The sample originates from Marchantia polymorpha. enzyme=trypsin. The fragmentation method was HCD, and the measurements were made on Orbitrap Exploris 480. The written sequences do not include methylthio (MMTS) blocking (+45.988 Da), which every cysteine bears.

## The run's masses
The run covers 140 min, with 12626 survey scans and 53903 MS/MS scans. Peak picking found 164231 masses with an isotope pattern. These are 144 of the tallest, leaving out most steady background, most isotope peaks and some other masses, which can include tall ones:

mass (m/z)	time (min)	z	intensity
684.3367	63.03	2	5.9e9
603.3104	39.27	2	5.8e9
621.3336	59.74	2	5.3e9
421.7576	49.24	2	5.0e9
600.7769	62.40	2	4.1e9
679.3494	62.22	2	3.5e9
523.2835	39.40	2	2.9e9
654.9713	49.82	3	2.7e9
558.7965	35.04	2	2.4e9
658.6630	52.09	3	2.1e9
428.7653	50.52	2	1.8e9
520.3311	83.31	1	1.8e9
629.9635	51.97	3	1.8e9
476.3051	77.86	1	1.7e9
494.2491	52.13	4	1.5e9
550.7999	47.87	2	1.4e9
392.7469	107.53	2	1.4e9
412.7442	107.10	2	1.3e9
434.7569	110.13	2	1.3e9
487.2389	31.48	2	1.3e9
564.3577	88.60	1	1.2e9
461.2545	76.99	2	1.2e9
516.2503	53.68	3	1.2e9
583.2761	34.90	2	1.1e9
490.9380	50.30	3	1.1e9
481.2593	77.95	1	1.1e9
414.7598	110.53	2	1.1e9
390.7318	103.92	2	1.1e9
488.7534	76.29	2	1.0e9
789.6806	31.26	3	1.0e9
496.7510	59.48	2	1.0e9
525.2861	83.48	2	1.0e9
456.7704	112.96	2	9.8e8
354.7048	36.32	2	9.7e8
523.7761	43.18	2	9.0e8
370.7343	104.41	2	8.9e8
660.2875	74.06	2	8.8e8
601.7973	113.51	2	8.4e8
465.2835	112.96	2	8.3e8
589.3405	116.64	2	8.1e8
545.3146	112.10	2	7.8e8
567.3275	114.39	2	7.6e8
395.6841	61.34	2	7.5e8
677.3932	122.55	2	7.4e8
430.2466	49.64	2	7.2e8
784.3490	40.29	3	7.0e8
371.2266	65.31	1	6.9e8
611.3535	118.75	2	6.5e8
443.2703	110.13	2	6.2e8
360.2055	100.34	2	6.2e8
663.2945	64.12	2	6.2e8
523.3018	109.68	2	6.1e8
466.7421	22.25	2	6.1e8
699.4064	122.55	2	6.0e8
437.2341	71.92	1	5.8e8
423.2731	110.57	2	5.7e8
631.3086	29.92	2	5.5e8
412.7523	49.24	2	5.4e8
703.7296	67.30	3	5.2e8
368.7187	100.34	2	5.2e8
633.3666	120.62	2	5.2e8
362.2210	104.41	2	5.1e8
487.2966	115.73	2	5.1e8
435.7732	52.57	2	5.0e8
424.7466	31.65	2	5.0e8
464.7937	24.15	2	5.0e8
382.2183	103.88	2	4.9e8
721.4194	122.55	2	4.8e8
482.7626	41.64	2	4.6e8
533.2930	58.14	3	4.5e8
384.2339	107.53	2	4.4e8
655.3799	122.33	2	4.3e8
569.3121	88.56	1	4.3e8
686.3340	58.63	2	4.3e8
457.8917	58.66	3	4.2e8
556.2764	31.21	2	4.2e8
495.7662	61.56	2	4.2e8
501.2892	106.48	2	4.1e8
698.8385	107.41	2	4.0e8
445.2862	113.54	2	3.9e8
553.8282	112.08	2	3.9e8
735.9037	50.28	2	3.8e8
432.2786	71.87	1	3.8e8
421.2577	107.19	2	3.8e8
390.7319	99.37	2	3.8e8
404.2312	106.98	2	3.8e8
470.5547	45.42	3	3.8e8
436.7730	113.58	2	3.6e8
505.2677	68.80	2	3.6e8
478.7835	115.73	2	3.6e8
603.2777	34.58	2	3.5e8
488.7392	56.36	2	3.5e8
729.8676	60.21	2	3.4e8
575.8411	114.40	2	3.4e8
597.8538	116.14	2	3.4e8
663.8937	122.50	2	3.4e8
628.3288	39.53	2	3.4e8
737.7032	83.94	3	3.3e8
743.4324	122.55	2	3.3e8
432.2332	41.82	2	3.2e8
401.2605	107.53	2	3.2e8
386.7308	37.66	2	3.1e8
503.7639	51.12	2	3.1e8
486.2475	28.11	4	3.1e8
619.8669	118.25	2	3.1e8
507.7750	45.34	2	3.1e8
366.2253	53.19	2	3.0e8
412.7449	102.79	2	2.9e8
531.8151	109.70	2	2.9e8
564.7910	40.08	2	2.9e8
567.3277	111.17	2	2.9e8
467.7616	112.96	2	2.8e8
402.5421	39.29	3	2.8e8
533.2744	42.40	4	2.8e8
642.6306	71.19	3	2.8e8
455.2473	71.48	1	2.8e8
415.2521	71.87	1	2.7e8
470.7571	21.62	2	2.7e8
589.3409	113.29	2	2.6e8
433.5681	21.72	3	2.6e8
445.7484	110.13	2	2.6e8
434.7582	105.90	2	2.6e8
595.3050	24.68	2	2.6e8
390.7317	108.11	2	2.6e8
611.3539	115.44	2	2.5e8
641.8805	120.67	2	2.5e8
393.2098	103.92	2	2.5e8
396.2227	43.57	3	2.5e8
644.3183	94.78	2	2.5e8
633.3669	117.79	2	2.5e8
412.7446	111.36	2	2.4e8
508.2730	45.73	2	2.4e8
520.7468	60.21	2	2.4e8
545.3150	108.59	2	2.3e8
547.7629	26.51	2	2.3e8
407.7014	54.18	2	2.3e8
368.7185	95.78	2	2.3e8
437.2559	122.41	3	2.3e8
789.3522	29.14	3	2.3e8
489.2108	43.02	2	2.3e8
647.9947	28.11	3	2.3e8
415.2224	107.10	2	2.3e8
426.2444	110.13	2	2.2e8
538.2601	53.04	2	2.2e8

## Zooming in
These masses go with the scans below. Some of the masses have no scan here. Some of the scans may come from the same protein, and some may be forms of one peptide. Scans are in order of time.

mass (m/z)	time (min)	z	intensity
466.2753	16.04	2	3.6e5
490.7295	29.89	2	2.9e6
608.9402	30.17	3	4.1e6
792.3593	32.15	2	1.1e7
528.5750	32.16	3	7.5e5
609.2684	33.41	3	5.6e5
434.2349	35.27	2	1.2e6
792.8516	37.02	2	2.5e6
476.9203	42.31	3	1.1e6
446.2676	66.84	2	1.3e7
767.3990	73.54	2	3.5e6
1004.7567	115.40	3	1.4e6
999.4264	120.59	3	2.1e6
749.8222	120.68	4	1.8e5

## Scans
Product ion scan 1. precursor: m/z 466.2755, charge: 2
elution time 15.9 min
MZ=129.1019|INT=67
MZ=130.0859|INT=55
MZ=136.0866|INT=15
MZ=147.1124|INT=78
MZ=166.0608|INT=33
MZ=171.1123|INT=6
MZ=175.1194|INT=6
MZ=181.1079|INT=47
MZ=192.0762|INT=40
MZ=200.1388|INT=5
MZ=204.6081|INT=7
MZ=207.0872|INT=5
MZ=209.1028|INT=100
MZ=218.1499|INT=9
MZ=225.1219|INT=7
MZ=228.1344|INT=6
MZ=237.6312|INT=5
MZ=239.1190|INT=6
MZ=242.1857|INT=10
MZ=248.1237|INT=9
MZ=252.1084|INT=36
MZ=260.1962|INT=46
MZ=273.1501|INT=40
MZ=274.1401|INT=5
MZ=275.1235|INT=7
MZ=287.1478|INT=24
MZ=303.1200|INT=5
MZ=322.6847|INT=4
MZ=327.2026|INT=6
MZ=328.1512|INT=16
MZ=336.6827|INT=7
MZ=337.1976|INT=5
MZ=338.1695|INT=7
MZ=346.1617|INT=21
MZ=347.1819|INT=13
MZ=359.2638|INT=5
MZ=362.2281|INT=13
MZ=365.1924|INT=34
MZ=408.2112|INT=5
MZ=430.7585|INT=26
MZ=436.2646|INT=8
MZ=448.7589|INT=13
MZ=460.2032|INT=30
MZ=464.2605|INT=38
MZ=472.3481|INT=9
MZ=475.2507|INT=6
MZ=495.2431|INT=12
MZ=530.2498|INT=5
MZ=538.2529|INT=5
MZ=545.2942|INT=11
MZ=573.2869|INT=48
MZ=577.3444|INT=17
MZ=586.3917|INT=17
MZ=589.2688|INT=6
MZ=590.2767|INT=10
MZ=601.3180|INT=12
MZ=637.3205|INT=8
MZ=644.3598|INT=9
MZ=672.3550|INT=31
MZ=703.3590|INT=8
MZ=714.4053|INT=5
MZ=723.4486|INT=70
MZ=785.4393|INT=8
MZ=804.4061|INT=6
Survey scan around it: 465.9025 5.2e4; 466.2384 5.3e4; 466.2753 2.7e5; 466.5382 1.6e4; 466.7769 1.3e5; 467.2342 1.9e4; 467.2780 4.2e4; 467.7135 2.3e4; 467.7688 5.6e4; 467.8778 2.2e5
Peaks accounted for: y1-H2O (129.1019), y1-NH3 (130.0859), y1 (147.1124), a2 (181.1079), NI-CO internal (200.1388), b2 (209.1028), NI internal (228.1344), y2-H2O (242.1857), HN internal (252.1084), y2 (260.1962), HH internal (275.1235), b5^2 (287.1478), NIV internal (327.2026), b3-H2O (328.1512), b6^2 (336.6827), b3 (346.1617), y3 (359.2638), y6^2 (362.2281), HNI internal (365.1924), y7^2 (430.7585), b4 (460.2032), HNIV internal (464.2605), y4 (472.3481), a5 (545.2942), b5 (573.2869), y5 (586.3917), a6 (644.3598), b6 (672.3550), y6 (723.4486), b7 (785.4393)
Proposed peptide: AHHNIVLK, probability 99%
Apparently also in the isolation window: RHNSPTLDEQAK/3 at m/z 465.90, with y2 (218.1499), b3 (408.2112), y4 (475.2507), b4 (495.2431), y5 (590.2767), y6 (703.3590), y7 (804.4061)

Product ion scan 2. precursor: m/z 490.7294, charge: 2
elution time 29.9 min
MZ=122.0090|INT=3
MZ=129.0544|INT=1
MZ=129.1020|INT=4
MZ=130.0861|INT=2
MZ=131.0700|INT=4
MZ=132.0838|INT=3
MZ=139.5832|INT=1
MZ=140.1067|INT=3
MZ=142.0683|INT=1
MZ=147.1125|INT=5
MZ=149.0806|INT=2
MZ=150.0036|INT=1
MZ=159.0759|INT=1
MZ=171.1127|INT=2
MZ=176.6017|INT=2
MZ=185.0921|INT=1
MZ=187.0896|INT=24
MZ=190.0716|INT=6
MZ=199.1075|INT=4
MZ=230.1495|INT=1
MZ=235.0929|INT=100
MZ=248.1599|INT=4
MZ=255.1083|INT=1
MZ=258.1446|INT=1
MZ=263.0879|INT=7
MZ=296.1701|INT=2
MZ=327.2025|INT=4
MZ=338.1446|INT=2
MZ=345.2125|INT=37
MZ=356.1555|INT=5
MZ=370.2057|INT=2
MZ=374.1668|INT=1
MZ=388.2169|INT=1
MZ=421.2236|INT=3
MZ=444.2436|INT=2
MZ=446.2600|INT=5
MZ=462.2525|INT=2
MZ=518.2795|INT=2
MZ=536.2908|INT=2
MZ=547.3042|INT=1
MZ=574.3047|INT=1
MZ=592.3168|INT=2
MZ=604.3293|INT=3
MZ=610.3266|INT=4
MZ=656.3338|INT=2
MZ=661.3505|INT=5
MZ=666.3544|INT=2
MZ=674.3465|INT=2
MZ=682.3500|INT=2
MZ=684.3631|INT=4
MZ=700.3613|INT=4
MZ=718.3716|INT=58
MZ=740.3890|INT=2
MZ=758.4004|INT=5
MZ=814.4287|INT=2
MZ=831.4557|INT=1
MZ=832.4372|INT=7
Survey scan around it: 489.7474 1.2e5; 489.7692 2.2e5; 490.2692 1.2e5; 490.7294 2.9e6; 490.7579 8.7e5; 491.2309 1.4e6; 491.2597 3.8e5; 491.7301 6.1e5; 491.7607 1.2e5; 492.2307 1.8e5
Peaks accounted for: a1 (122.0090), y1-H2O (129.1020), y1-NH3 (130.0861), y1 (147.1125), GT internal (159.0759), IG internal (171.1127), TP internal (199.1075), y2-H2O (230.1495), a2 (235.0929), y2 (248.1599), b2 (263.0879), y3-H2O (327.2025), y3 (345.2125), y4 (446.2600), y5 (547.3042), y6 (604.3293), y7 (661.3505), y8-H2O (700.3613), y8 (718.3716), y9-NH3 (814.4287), y9 (831.4557)
Proposed peptide: CIGGGTTPTK, probability 99%

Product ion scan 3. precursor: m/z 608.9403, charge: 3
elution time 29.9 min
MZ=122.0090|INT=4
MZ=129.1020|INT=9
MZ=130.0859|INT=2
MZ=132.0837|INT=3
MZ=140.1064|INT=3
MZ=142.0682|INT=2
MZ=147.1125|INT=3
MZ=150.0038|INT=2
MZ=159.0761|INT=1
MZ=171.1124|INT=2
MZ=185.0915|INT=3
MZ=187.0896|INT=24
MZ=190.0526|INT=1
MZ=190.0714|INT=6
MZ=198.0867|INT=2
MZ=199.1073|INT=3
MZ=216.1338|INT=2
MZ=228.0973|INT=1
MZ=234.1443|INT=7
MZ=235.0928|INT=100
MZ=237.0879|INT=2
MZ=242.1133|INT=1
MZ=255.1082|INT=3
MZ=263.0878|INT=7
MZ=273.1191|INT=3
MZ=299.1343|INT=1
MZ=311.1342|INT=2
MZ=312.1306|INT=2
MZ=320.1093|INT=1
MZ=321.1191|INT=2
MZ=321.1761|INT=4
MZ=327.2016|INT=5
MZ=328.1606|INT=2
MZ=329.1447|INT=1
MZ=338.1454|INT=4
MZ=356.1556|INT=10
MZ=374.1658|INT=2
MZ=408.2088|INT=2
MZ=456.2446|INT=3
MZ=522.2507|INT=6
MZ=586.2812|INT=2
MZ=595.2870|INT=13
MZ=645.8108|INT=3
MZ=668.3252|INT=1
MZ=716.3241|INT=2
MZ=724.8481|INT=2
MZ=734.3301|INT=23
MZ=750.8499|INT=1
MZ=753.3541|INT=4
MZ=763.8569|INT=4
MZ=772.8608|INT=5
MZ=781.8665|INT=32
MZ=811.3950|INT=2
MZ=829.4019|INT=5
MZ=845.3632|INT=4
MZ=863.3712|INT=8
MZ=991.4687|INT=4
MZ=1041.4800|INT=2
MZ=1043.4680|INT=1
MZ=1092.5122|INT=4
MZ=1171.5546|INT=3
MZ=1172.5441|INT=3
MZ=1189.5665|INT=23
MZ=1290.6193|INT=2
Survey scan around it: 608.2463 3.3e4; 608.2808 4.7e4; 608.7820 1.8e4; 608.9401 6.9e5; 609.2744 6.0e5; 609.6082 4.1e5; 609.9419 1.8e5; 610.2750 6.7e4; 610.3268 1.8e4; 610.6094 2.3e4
Against scan 2, this peptide measures about 844.35 Da heavier. Shared peaks include that scan's b2 and y1. Moved by the same mass: scan 2's y2 to 1092.5122 (y10 here), y3 to 1189.5665 (y11 here), y4 to 1290.6193 (y12 here).
Peaks accounted for: a1 (122.0090), y1-H2O (129.1020), y1-NH3 (130.0859), y1 (147.1125), GT internal (159.0761), IG internal (171.1124), TP internal (199.1073), y2-H2O (216.1338), y2 (234.1443), a2 (235.0928), b2 (263.0878), GGGT internal (273.1191), b3 (320.1093), y3 (321.1761), PTK internal (327.2016), y4 (408.2088), PTKE internal (456.2446), y5 (522.2507), y11-H2O^2 (586.2812), y11^2 (595.2870), y12^2 (645.8108), PTKEPD internal (668.3252), y7-H2O (716.3241), y14^2 (724.8481), y7 (734.3301), y15^2 (753.3541), y16-H2O^2 (772.8608), y16^2 (781.8665), y17-H2O^2 (829.4019), y8-H2O (845.3632), y8 (863.3712), y9 (991.4687), y10 (1092.5122), y11-H2O (1171.5546), y11-NH3 (1172.5441), y11 (1189.5665), y12 (1290.6193)
Proposed peptide: CIGGGTTPTKEPDNSSSK, probability 99%

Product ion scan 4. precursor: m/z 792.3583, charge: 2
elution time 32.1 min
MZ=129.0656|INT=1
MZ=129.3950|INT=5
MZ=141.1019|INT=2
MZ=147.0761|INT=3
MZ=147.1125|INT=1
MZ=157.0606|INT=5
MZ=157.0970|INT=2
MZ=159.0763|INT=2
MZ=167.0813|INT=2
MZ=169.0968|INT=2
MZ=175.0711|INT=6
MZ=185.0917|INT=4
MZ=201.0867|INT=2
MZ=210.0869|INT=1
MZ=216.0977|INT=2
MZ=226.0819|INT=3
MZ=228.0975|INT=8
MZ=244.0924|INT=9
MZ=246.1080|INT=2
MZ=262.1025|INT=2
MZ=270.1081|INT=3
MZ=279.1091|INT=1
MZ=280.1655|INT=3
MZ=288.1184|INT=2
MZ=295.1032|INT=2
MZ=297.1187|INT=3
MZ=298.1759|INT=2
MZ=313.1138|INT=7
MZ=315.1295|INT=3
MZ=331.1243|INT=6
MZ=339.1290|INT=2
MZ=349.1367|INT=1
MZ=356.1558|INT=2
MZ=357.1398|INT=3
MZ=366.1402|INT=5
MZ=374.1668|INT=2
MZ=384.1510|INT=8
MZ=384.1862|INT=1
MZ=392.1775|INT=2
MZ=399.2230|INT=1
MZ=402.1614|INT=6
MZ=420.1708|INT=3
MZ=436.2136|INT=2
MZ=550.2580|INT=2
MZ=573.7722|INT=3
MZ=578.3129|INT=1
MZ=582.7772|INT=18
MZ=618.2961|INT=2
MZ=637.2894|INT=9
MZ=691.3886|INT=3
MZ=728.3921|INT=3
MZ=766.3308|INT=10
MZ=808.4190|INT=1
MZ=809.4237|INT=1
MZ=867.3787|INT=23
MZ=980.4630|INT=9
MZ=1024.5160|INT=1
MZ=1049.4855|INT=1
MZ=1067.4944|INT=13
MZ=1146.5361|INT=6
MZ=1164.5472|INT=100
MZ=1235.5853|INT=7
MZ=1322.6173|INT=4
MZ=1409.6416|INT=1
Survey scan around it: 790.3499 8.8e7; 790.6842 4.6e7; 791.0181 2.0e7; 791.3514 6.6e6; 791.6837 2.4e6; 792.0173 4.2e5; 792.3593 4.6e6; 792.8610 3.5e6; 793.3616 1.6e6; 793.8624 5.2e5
Peaks accounted for: AP-CO internal (141.1019), a2 (147.0761), b2-H2O (157.0606), PS-CO internal (157.0970), SA internal (159.0763), PS-H2O internal (167.0813), AP internal (169.0968), b2 (175.0711), PS internal (185.0917), SSA-H2O internal (228.0975), b3-H2O (244.0924), SSA internal (246.1080), b3 (262.1025), PSL-H2O internal (280.1655), PSL internal (298.1759), b4-H2O (331.1243), b4 (349.1367), a5 (392.1775), PSLT internal (399.2230), b5-H2O (402.1614), b5 (420.1708), y4 (436.2136), y5 (550.2580), y11-H2O^2 (573.7722), y11^2 (582.7772), y12^2 (618.2961), y6 (637.2894), y7 (766.3308), y8 (867.3787), y9 (980.4630), y10-H2O (1049.4855), y10 (1067.4944), y11-H2O (1146.5361), y11 (1164.5472), y12 (1235.5853), y13 (1322.6173), y14 (1409.6416)
Proposed peptide: SSSSAPSLTESNSSSR, probability 99%

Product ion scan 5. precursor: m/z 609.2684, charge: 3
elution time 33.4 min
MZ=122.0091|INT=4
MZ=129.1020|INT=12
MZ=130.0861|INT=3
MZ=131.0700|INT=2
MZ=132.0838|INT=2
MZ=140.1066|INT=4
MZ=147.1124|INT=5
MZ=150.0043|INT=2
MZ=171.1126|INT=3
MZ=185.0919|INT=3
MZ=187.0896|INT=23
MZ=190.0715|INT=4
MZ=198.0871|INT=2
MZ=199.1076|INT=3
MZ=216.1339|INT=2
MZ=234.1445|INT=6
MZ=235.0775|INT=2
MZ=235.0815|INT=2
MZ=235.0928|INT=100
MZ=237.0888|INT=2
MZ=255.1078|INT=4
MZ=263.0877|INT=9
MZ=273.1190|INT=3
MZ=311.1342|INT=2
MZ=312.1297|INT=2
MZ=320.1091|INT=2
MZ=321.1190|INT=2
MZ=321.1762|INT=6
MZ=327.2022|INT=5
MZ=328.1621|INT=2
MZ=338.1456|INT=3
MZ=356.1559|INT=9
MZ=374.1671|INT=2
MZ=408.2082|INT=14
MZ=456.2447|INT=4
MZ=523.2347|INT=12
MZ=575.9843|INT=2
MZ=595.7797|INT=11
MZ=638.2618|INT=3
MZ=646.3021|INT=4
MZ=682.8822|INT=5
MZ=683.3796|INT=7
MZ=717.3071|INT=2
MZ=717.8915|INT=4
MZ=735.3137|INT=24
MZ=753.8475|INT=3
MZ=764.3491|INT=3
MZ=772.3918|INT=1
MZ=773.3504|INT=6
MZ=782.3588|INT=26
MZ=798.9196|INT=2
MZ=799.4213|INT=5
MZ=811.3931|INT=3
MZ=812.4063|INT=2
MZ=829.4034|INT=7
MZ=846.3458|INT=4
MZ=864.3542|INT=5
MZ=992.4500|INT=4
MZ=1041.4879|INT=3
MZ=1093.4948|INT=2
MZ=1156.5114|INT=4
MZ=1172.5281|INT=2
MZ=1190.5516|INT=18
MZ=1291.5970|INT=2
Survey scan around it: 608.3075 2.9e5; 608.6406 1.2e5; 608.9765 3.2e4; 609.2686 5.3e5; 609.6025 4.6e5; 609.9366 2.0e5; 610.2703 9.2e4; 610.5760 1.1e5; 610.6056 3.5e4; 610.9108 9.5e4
Relative to scan 3, this peptide measures about 0.98 Da heavier. Recurring here: that scan's b2, b3, y1, y2, y3 and y4. Moved by the same mass: scan 3's y5 to 523.2347, y7 to 735.3137, y8 to 864.3542, y9 to 992.4500, y10 to 1093.4948.
Peaks accounted for: a1 (122.0091), y1-H2O (129.1020), y1-NH3 (130.0861), y1 (147.1124), IG internal (171.1126), TP internal (199.1076), y2-H2O (216.1339), y2 (234.1445), a2 (235.0928), b2 (263.0877), GGGT internal (273.1190), b3 (320.1091), y3 (321.1762), PTK internal (327.2022), y4 (408.2082), PTKE internal (456.2447), y5 (523.2347), y11^2 (595.7797), y6 (638.2618), y12^2 (646.3021), y7-H2O (717.3071), y7 (735.3137), y15^2 (753.8475), y16-H2O^2 (773.3504), y16^2 (782.3588), y8-H2O (846.3458), y8 (864.3542), y9 (992.4500), y10 (1093.4948), y11 (1190.5516), y12 (1291.5970)
Proposed peptide: CIGGGTTPTKEPDN(deam)SSSK, probability 99%

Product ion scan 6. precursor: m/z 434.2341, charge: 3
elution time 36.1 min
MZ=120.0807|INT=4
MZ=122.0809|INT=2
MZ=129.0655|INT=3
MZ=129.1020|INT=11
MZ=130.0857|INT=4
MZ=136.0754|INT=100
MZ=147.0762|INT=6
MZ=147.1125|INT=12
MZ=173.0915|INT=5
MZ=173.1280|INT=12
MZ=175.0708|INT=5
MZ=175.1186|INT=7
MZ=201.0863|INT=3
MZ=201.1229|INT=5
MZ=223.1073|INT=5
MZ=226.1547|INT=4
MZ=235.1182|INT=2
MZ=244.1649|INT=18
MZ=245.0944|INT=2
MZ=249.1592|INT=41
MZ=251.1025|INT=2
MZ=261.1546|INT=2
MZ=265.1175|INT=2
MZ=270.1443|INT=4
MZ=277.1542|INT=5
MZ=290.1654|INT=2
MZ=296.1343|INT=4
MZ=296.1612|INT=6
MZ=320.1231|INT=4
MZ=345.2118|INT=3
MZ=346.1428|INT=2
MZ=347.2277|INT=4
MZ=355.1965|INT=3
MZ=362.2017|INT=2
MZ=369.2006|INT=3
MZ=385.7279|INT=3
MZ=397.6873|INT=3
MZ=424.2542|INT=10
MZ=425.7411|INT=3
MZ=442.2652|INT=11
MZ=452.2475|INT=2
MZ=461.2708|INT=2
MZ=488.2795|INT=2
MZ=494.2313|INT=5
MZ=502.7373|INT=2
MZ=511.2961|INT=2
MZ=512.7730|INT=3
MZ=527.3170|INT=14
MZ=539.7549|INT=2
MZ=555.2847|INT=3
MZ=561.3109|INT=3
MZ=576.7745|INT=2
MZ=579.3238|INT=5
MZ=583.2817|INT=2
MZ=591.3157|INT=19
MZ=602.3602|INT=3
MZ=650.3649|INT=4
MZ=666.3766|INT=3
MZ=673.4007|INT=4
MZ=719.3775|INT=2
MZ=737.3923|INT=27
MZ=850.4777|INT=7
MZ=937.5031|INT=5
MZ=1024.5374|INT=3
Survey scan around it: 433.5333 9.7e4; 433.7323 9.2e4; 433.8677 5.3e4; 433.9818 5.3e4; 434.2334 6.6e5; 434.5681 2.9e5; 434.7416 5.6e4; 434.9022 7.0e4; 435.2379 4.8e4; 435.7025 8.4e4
Peaks accounted for: y1-H2O (129.1020), y1-NH3 (130.0857), imm Y (136.0754), SS-CO internal (147.0762), y1 (147.1125), SI-CO internal (173.1280), SS internal (175.0708), SI internal (201.1229), YS-CO internal (223.1073), y2-H2O (226.1547), HP internal (235.1182), y2 (244.1649), a2 (249.1592), YS internal (251.1025), b2 (277.1542), y5^2 (290.1654), SAH internal (296.1343), PTP internal (296.1612), y3 (345.2118), y7^2 (369.2006), y4-H2O (424.2542), y8^2 (425.7411), y4 (442.2652), y10^2 (512.7730), y5-H2O (561.3109), y5 (579.3238), y6 (650.3649), y7-H2O (719.3775), y7 (737.3923), y8 (850.4777), y9 (937.5031), y10 (1024.5374)
Proposed peptide: LYSSISAHPTPK, probability 99%

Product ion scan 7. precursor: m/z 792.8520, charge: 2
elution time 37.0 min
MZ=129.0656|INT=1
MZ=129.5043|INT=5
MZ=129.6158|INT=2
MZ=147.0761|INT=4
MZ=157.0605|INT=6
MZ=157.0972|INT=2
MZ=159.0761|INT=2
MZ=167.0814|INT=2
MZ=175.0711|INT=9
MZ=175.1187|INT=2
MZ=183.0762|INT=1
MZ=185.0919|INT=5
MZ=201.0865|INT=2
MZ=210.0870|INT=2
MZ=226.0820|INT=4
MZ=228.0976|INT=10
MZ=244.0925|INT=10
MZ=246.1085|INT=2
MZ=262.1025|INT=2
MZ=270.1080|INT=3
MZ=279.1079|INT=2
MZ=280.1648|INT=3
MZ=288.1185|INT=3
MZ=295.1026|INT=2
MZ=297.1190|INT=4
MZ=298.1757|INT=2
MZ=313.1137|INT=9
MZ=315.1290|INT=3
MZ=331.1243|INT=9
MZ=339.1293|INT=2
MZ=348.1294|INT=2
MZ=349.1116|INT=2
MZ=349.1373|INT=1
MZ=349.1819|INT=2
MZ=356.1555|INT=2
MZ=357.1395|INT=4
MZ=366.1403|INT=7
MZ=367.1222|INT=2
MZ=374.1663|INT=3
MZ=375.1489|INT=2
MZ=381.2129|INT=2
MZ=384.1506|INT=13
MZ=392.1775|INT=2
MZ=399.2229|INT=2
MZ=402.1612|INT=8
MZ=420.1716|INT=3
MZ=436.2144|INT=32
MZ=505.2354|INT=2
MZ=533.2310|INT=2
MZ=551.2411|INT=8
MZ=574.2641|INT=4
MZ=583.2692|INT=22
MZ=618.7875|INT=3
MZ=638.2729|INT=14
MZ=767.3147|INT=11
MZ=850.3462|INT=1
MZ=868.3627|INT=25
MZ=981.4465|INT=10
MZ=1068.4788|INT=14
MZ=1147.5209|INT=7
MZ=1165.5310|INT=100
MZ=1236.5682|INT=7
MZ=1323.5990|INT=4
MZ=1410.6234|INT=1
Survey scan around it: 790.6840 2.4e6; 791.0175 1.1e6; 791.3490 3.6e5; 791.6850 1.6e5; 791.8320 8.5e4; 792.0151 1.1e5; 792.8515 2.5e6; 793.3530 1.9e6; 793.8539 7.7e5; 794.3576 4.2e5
Against scan 4, the neutral mass is about 0.99 Da heavier. Recurring here: that scan's b2, b3, b4, b5 and y4. Moved by the same mass: scan 4's y5 to 551.2411, y6 to 638.2729, y7 to 767.3147, y8 to 868.3627, y9 to 981.4465.
Peaks accounted for: a2 (147.0761), b2-H2O (157.0605), PS-CO internal (157.0972), SA internal (159.0761), PS-H2O internal (167.0814), b2 (175.0711), y1 (175.1187), PS internal (185.0919), SSA-H2O internal (228.0976), b3-H2O (244.0925), SSA internal (246.1085), b3 (262.1025), PSL-H2O internal (280.1648), PSL internal (298.1757), b4-H2O (331.1243), b4 (349.1373), y3 (349.1819), a5 (392.1775), PSLT internal (399.2229), b5-H2O (402.1612), b5 (420.1716), y4 (436.2144), y5-H2O (533.2310), y5 (551.2411), y11-H2O^2 (574.2641), y11^2 (583.2692), y12^2 (618.7875), y6 (638.2729), y7 (767.3147), y8-H2O (850.3462), y8 (868.3627), y9 (981.4465), y10 (1068.4788), y11-H2O (1147.5209), y11 (1165.5310), y12 (1236.5682), y13 (1323.5990), y14 (1410.6234)
Proposed peptide: SSSSAPSLTESN(deam)SSSR, probability 99%

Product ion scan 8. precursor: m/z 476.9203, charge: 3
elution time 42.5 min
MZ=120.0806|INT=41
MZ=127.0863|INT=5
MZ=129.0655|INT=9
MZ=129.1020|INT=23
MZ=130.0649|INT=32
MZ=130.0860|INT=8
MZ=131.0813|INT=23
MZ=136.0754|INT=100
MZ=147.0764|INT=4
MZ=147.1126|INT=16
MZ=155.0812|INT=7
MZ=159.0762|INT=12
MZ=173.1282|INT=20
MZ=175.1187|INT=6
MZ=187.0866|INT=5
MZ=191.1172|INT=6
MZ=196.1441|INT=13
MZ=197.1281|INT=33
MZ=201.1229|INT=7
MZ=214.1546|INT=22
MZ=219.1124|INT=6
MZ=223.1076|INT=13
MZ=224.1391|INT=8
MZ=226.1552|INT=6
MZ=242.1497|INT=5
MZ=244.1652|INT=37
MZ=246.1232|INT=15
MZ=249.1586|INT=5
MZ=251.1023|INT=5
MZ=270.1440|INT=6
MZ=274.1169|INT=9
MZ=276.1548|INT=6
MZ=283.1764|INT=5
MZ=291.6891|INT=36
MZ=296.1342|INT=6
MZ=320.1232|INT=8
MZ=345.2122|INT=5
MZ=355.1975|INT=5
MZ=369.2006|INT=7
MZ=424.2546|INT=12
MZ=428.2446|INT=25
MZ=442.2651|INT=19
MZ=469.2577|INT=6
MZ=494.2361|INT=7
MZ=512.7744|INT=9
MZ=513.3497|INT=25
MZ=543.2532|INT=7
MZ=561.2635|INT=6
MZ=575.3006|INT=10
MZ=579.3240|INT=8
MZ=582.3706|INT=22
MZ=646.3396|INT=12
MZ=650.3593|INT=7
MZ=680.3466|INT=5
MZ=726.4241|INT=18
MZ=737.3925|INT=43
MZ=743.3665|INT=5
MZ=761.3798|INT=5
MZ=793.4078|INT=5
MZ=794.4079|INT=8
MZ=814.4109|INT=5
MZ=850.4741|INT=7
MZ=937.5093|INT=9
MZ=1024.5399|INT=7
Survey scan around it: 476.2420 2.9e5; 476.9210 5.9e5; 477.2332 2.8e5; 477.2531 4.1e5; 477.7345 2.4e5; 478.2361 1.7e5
Relative to scan 6, this peptide measures about 128.06 Da heavier. Shared peaks include that scan's y5, y6, y7, y7^2, y8, y9, y10 and y10^2.
Peaks accounted for: y1-H2O (129.1020), y1-NH3 (130.0860), imm Y (136.0754), y1 (147.1126), a2 (214.1546), b2-H2O (224.1391), y2-H2O (226.1552), b2 (242.1497), y2 (244.1652), SAH internal (296.1342), y3 (345.2122), y7^2 (369.2006), y4-H2O (424.2546), y4 (442.2651), y9^2 (469.2577), y10^2 (512.7744), b5-H2O (561.2635), y5 (579.3240), y6 (650.3593), y7 (737.3925), b7-H2O (761.3798), y8 (850.4741), y9 (937.5093), y10 (1024.5399)
Proposed peptide: QLYSSISAHPTPK, probability 99%

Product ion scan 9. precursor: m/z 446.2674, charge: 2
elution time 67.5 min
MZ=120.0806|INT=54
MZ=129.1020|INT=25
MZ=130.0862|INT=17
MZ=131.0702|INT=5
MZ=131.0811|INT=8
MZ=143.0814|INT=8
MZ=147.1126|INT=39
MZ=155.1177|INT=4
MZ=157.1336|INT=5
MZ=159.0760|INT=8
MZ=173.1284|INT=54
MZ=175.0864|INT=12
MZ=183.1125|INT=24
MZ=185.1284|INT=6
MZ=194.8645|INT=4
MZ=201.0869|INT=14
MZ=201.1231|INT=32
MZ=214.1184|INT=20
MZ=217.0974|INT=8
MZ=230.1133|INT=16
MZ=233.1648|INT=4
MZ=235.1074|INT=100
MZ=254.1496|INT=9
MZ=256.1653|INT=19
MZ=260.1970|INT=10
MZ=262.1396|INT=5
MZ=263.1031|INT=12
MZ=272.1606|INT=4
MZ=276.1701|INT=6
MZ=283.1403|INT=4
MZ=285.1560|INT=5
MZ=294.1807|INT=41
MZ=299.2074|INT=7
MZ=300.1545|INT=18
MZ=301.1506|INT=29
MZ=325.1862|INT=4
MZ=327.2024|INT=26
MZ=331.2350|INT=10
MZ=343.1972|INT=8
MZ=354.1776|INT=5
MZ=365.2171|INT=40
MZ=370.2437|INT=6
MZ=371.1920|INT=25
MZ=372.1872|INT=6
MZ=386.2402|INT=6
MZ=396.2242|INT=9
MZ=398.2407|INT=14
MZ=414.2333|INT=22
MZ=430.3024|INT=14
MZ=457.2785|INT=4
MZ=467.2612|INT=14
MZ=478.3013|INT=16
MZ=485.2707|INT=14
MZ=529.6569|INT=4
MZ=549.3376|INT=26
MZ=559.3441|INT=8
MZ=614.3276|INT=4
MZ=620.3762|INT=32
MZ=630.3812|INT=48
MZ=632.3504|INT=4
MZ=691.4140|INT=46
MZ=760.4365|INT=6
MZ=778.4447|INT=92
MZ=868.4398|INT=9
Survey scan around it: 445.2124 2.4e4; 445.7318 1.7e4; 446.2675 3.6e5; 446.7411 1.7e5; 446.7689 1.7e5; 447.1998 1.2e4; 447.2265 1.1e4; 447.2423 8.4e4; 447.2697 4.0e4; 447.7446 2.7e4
Peaks accounted for: imm F (120.0806), y1-H2O (129.1020), y1-NH3 (130.0862), SA-CO internal (131.0811), AA internal (143.0814), y1 (147.1126), AL-CO internal (157.1336), SA internal (159.0760), a2 (173.1284), b2-H2O (183.1125), AL internal (185.1284), b2 (201.1231), AAA internal (214.1184), SAA internal (230.1133), b3-H2O (254.1496), AAL internal (256.1653), b3 (272.1606), y2-H2O (276.1701), y2 (294.1807), SAAA internal (301.1506), b4-H2O (325.1862), AAAL internal (327.2024), b4 (343.1972), y3 (365.2171), a5 (386.2402), b5-H2O (396.2242), b5 (414.2333), y4 (478.3013), y5 (549.3376), y6 (620.3762), y7 (691.4140), y8-H2O (760.4365), y8 (778.4447)
Proposed peptide: ISAAALAFK, probability 99%

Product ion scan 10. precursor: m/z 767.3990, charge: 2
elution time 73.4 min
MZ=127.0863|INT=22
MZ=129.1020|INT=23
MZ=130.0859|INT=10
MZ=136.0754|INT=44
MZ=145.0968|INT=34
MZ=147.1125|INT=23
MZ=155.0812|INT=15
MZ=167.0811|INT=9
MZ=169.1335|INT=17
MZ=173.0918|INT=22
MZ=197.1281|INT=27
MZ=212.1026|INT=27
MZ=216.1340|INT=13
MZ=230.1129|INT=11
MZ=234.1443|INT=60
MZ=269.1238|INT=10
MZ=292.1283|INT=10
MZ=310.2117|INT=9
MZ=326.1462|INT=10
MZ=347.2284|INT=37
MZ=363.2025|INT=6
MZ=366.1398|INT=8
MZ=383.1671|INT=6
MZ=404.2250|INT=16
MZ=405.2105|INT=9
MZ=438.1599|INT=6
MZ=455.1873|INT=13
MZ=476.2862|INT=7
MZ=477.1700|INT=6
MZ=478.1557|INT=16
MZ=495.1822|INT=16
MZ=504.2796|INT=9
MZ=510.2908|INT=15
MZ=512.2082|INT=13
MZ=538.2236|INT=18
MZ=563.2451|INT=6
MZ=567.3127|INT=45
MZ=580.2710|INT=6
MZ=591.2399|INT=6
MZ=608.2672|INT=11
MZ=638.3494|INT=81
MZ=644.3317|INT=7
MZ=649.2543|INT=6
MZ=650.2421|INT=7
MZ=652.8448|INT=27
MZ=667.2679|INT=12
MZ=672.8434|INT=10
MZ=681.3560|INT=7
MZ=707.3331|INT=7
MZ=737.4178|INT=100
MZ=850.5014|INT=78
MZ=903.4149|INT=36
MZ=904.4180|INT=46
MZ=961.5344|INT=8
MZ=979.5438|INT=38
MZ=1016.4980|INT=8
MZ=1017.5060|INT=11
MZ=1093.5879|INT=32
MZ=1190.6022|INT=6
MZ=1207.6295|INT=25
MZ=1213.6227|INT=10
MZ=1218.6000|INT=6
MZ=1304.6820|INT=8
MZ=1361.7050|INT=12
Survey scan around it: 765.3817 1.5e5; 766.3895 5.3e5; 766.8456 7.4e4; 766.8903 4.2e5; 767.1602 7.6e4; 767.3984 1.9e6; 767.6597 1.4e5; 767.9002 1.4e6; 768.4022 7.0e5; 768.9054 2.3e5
Peaks accounted for: y1-H2O (129.1020), y1-NH3 (130.0859), imm Y (136.0754), a2 (145.0968), y1 (147.1125), b2-H2O (155.0812), b2 (173.0918), b3-H2O (212.1026), y2-H2O (216.1340), b3 (230.1129), y2 (234.1443), GPN internal (269.1238), AGY internal (292.1283), PNN internal (326.1462), y3 (347.2284), GPNN internal (383.1671), AGYL internal (405.2105), PNNE internal (455.1873), y4 (510.2908), b6-NH3 (538.2236), y5 (567.3127), y6 (638.3494), y12-NH3^2 (644.3317), y12^2 (652.8448), b7-NH3 (667.2679), y13-NH3^2 (672.8434), y13^2 (681.3560), y7 (737.4178), y8 (850.5014), y9-H2O (961.5344), y9 (979.5438), y10 (1093.5879), y11-NH3 (1190.6022), y11 (1207.6295), y12 (1304.6820), y13 (1361.7050)
Proposed peptide: TAGPNNEIVAGYLSK, probability 99%

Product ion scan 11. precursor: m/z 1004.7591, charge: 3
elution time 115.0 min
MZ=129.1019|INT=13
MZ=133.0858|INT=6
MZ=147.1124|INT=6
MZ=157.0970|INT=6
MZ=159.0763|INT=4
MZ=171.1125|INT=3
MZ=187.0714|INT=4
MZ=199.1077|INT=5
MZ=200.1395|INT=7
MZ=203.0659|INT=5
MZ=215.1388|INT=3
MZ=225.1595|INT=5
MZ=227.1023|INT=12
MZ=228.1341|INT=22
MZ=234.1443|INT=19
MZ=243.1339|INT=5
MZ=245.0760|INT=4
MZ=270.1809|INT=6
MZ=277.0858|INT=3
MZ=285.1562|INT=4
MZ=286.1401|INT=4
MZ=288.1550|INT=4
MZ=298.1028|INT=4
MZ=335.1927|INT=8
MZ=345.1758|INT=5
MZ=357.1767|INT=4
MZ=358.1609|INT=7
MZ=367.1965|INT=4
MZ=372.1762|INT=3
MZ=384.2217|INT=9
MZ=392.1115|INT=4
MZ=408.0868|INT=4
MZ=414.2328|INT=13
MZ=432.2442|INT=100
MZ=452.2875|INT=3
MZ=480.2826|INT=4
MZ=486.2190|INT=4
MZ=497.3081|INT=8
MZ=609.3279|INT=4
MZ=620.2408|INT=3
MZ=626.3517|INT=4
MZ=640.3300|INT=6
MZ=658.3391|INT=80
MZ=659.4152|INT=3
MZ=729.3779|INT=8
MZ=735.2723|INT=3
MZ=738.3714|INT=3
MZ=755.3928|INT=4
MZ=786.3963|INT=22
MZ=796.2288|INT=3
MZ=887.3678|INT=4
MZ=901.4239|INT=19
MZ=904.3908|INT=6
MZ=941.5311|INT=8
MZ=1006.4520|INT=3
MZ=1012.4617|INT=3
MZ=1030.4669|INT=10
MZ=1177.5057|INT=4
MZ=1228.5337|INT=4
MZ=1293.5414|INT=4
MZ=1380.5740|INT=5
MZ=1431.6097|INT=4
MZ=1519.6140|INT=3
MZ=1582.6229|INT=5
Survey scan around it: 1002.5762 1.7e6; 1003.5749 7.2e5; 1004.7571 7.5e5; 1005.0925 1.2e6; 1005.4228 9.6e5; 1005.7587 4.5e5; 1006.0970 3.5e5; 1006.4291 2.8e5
Peaks accounted for: a2 (129.1019), y1 (147.1124), b2 (157.0970), AS internal (159.0763), PT-CO internal (171.1125), DA internal (187.0714), PT internal (199.1077), IN-CO internal (200.1395), SD internal (203.0659), LE-CO internal (215.1388), PE internal (227.1023), IN internal (228.1341), y2 (234.1443), LE internal (243.1339), ED internal (245.0760), b3 (270.1809), M(ox)E internal (277.0858), PTS internal (286.1401), y3 (335.1927), NLE internal (357.1767), IED internal (358.1609), b4-NH3 (367.1965), LEE internal (372.1762), b4 (384.2217), DM(ox)E internal (392.1115), EEC internal (408.0868), y4-H2O (414.2328), y4 (432.2442), b5-NH3 (480.2826), NLEE internal (486.2190), b5 (497.3081), b6-NH3 (609.3279), b6 (626.3517), y6-H2O (640.3300), y6 (658.3391), y7 (729.3779), b7-NH3 (738.3714), b7 (755.3928), y8 (786.3963), b8-NH3 (887.3678), y9 (901.4239), b8 (904.3908), y10-H2O (1012.4617), y10 (1030.4669), y11 (1177.5057), y12-CH4SO (1228.5337)
Proposed peptide: GVINLEECVIEDASDSDM(ox)EDGAPEPTSK, probability 99%

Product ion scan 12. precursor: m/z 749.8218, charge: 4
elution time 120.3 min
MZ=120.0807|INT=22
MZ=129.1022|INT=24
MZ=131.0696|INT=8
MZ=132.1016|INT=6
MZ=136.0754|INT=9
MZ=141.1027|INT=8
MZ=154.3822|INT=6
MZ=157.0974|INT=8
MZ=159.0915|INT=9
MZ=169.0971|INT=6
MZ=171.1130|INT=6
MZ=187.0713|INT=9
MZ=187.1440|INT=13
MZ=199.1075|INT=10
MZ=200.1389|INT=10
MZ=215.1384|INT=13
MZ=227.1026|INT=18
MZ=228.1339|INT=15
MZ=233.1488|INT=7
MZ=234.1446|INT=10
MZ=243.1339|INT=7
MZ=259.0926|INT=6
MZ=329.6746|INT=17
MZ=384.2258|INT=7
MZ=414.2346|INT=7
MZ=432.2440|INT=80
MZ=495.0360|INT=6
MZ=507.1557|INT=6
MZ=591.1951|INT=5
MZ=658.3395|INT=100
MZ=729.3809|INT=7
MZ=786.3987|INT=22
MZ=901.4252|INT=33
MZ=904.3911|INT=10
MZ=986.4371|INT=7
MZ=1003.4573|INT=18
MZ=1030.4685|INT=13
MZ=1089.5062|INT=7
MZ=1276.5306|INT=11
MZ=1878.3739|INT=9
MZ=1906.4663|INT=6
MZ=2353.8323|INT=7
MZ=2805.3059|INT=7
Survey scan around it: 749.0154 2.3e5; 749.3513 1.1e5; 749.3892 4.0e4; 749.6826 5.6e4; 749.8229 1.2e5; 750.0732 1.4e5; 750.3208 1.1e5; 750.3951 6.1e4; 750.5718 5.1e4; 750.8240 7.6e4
Against scan 11, the neutral mass is about 16.00 Da lighter. The peaks in common include that scan's b8, y2, y4, y6, y7, y8, y9 and y10.
Peaks accounted for: a2 (129.1022), AP-CO internal (141.1027), b2 (157.0974), AP internal (169.0971), PT-CO internal (171.1130), DA internal (187.0713), PT internal (199.1075), IN-CO internal (200.1389), LE-CO internal (215.1384), PE internal (227.1026), IN internal (228.1339), y2 (234.1446), LE internal (243.1339), EE internal (259.0926), y6^2 (329.6746), b4 (384.2258), y4-H2O (414.2346), y4 (432.2440), EECV internal (507.1557), y6 (658.3395), y7 (729.3809), y8 (786.3987), y9 (901.4252), b8 (904.3911), b9-NH3 (986.4371), b9 (1003.4573), y10 (1030.4685), y12 (1276.5306)
Proposed peptide: GVINLEECVIEDASDSDMEDGAPEPTSK, probability 90%

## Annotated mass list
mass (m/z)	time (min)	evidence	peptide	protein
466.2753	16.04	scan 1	AHHNIVLK	dynamin GTPase (A0A176WGT2)
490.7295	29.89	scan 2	CIGGGTTPTK	dynamin GTPase (A0A176WGT2)
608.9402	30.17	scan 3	CIGGGTTPTKEPDNSSSK	dynamin GTPase (A0A176WGT2)
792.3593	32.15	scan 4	SSSSAPSLTESNSSSR	dynamin GTPase (A0A176WGT2)
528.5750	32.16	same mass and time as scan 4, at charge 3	SSSSAPSLTESNSSSR	dynamin GTPase (A0A176WGT2)
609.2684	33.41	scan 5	CIGGGTTPTKEPDN(deam)SSSK	dynamin GTPase (A0A176WGT2)
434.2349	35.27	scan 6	LYSSISAHPTPK	dynamin GTPase (A0A176WGT2)
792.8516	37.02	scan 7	SSSSAPSLTESN(deam)SSSR	dynamin GTPase (A0A176WGT2)
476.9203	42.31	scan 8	QLYSSISAHPTPK	dynamin GTPase (A0A176WGT2)
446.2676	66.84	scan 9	ISAAALAFK	dynamin GTPase (A0A176WGT2)
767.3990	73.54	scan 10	TAGPNNEIVAGYLSK	dynamin GTPase (A0A176WGT2)
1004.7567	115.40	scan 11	GVINLEECVIEDASDSDM(ox)EDGAPEPTSK	dynamin GTPase (A0A176WGT2)
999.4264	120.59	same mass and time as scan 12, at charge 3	GVINLEECVIEDASDSDMEDGAPEPTSK	dynamin GTPase (A0A176WGT2)
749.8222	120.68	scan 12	GVINLEECVIEDASDSDMEDGAPEPTSK	dynamin GTPase (A0A176WGT2)

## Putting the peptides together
- Scans 1, 2, 3, 4, 5, 6, 7, 8, 9, 10, 11 and 12: 9 peptides of dynamin GTPase (AXG93_1838s1110, A0A176WGT2). These scans cover residues 570-584, 619-646, 662-670, 683-690, 707-724, 731-746 and 807-819 of its 955 residues.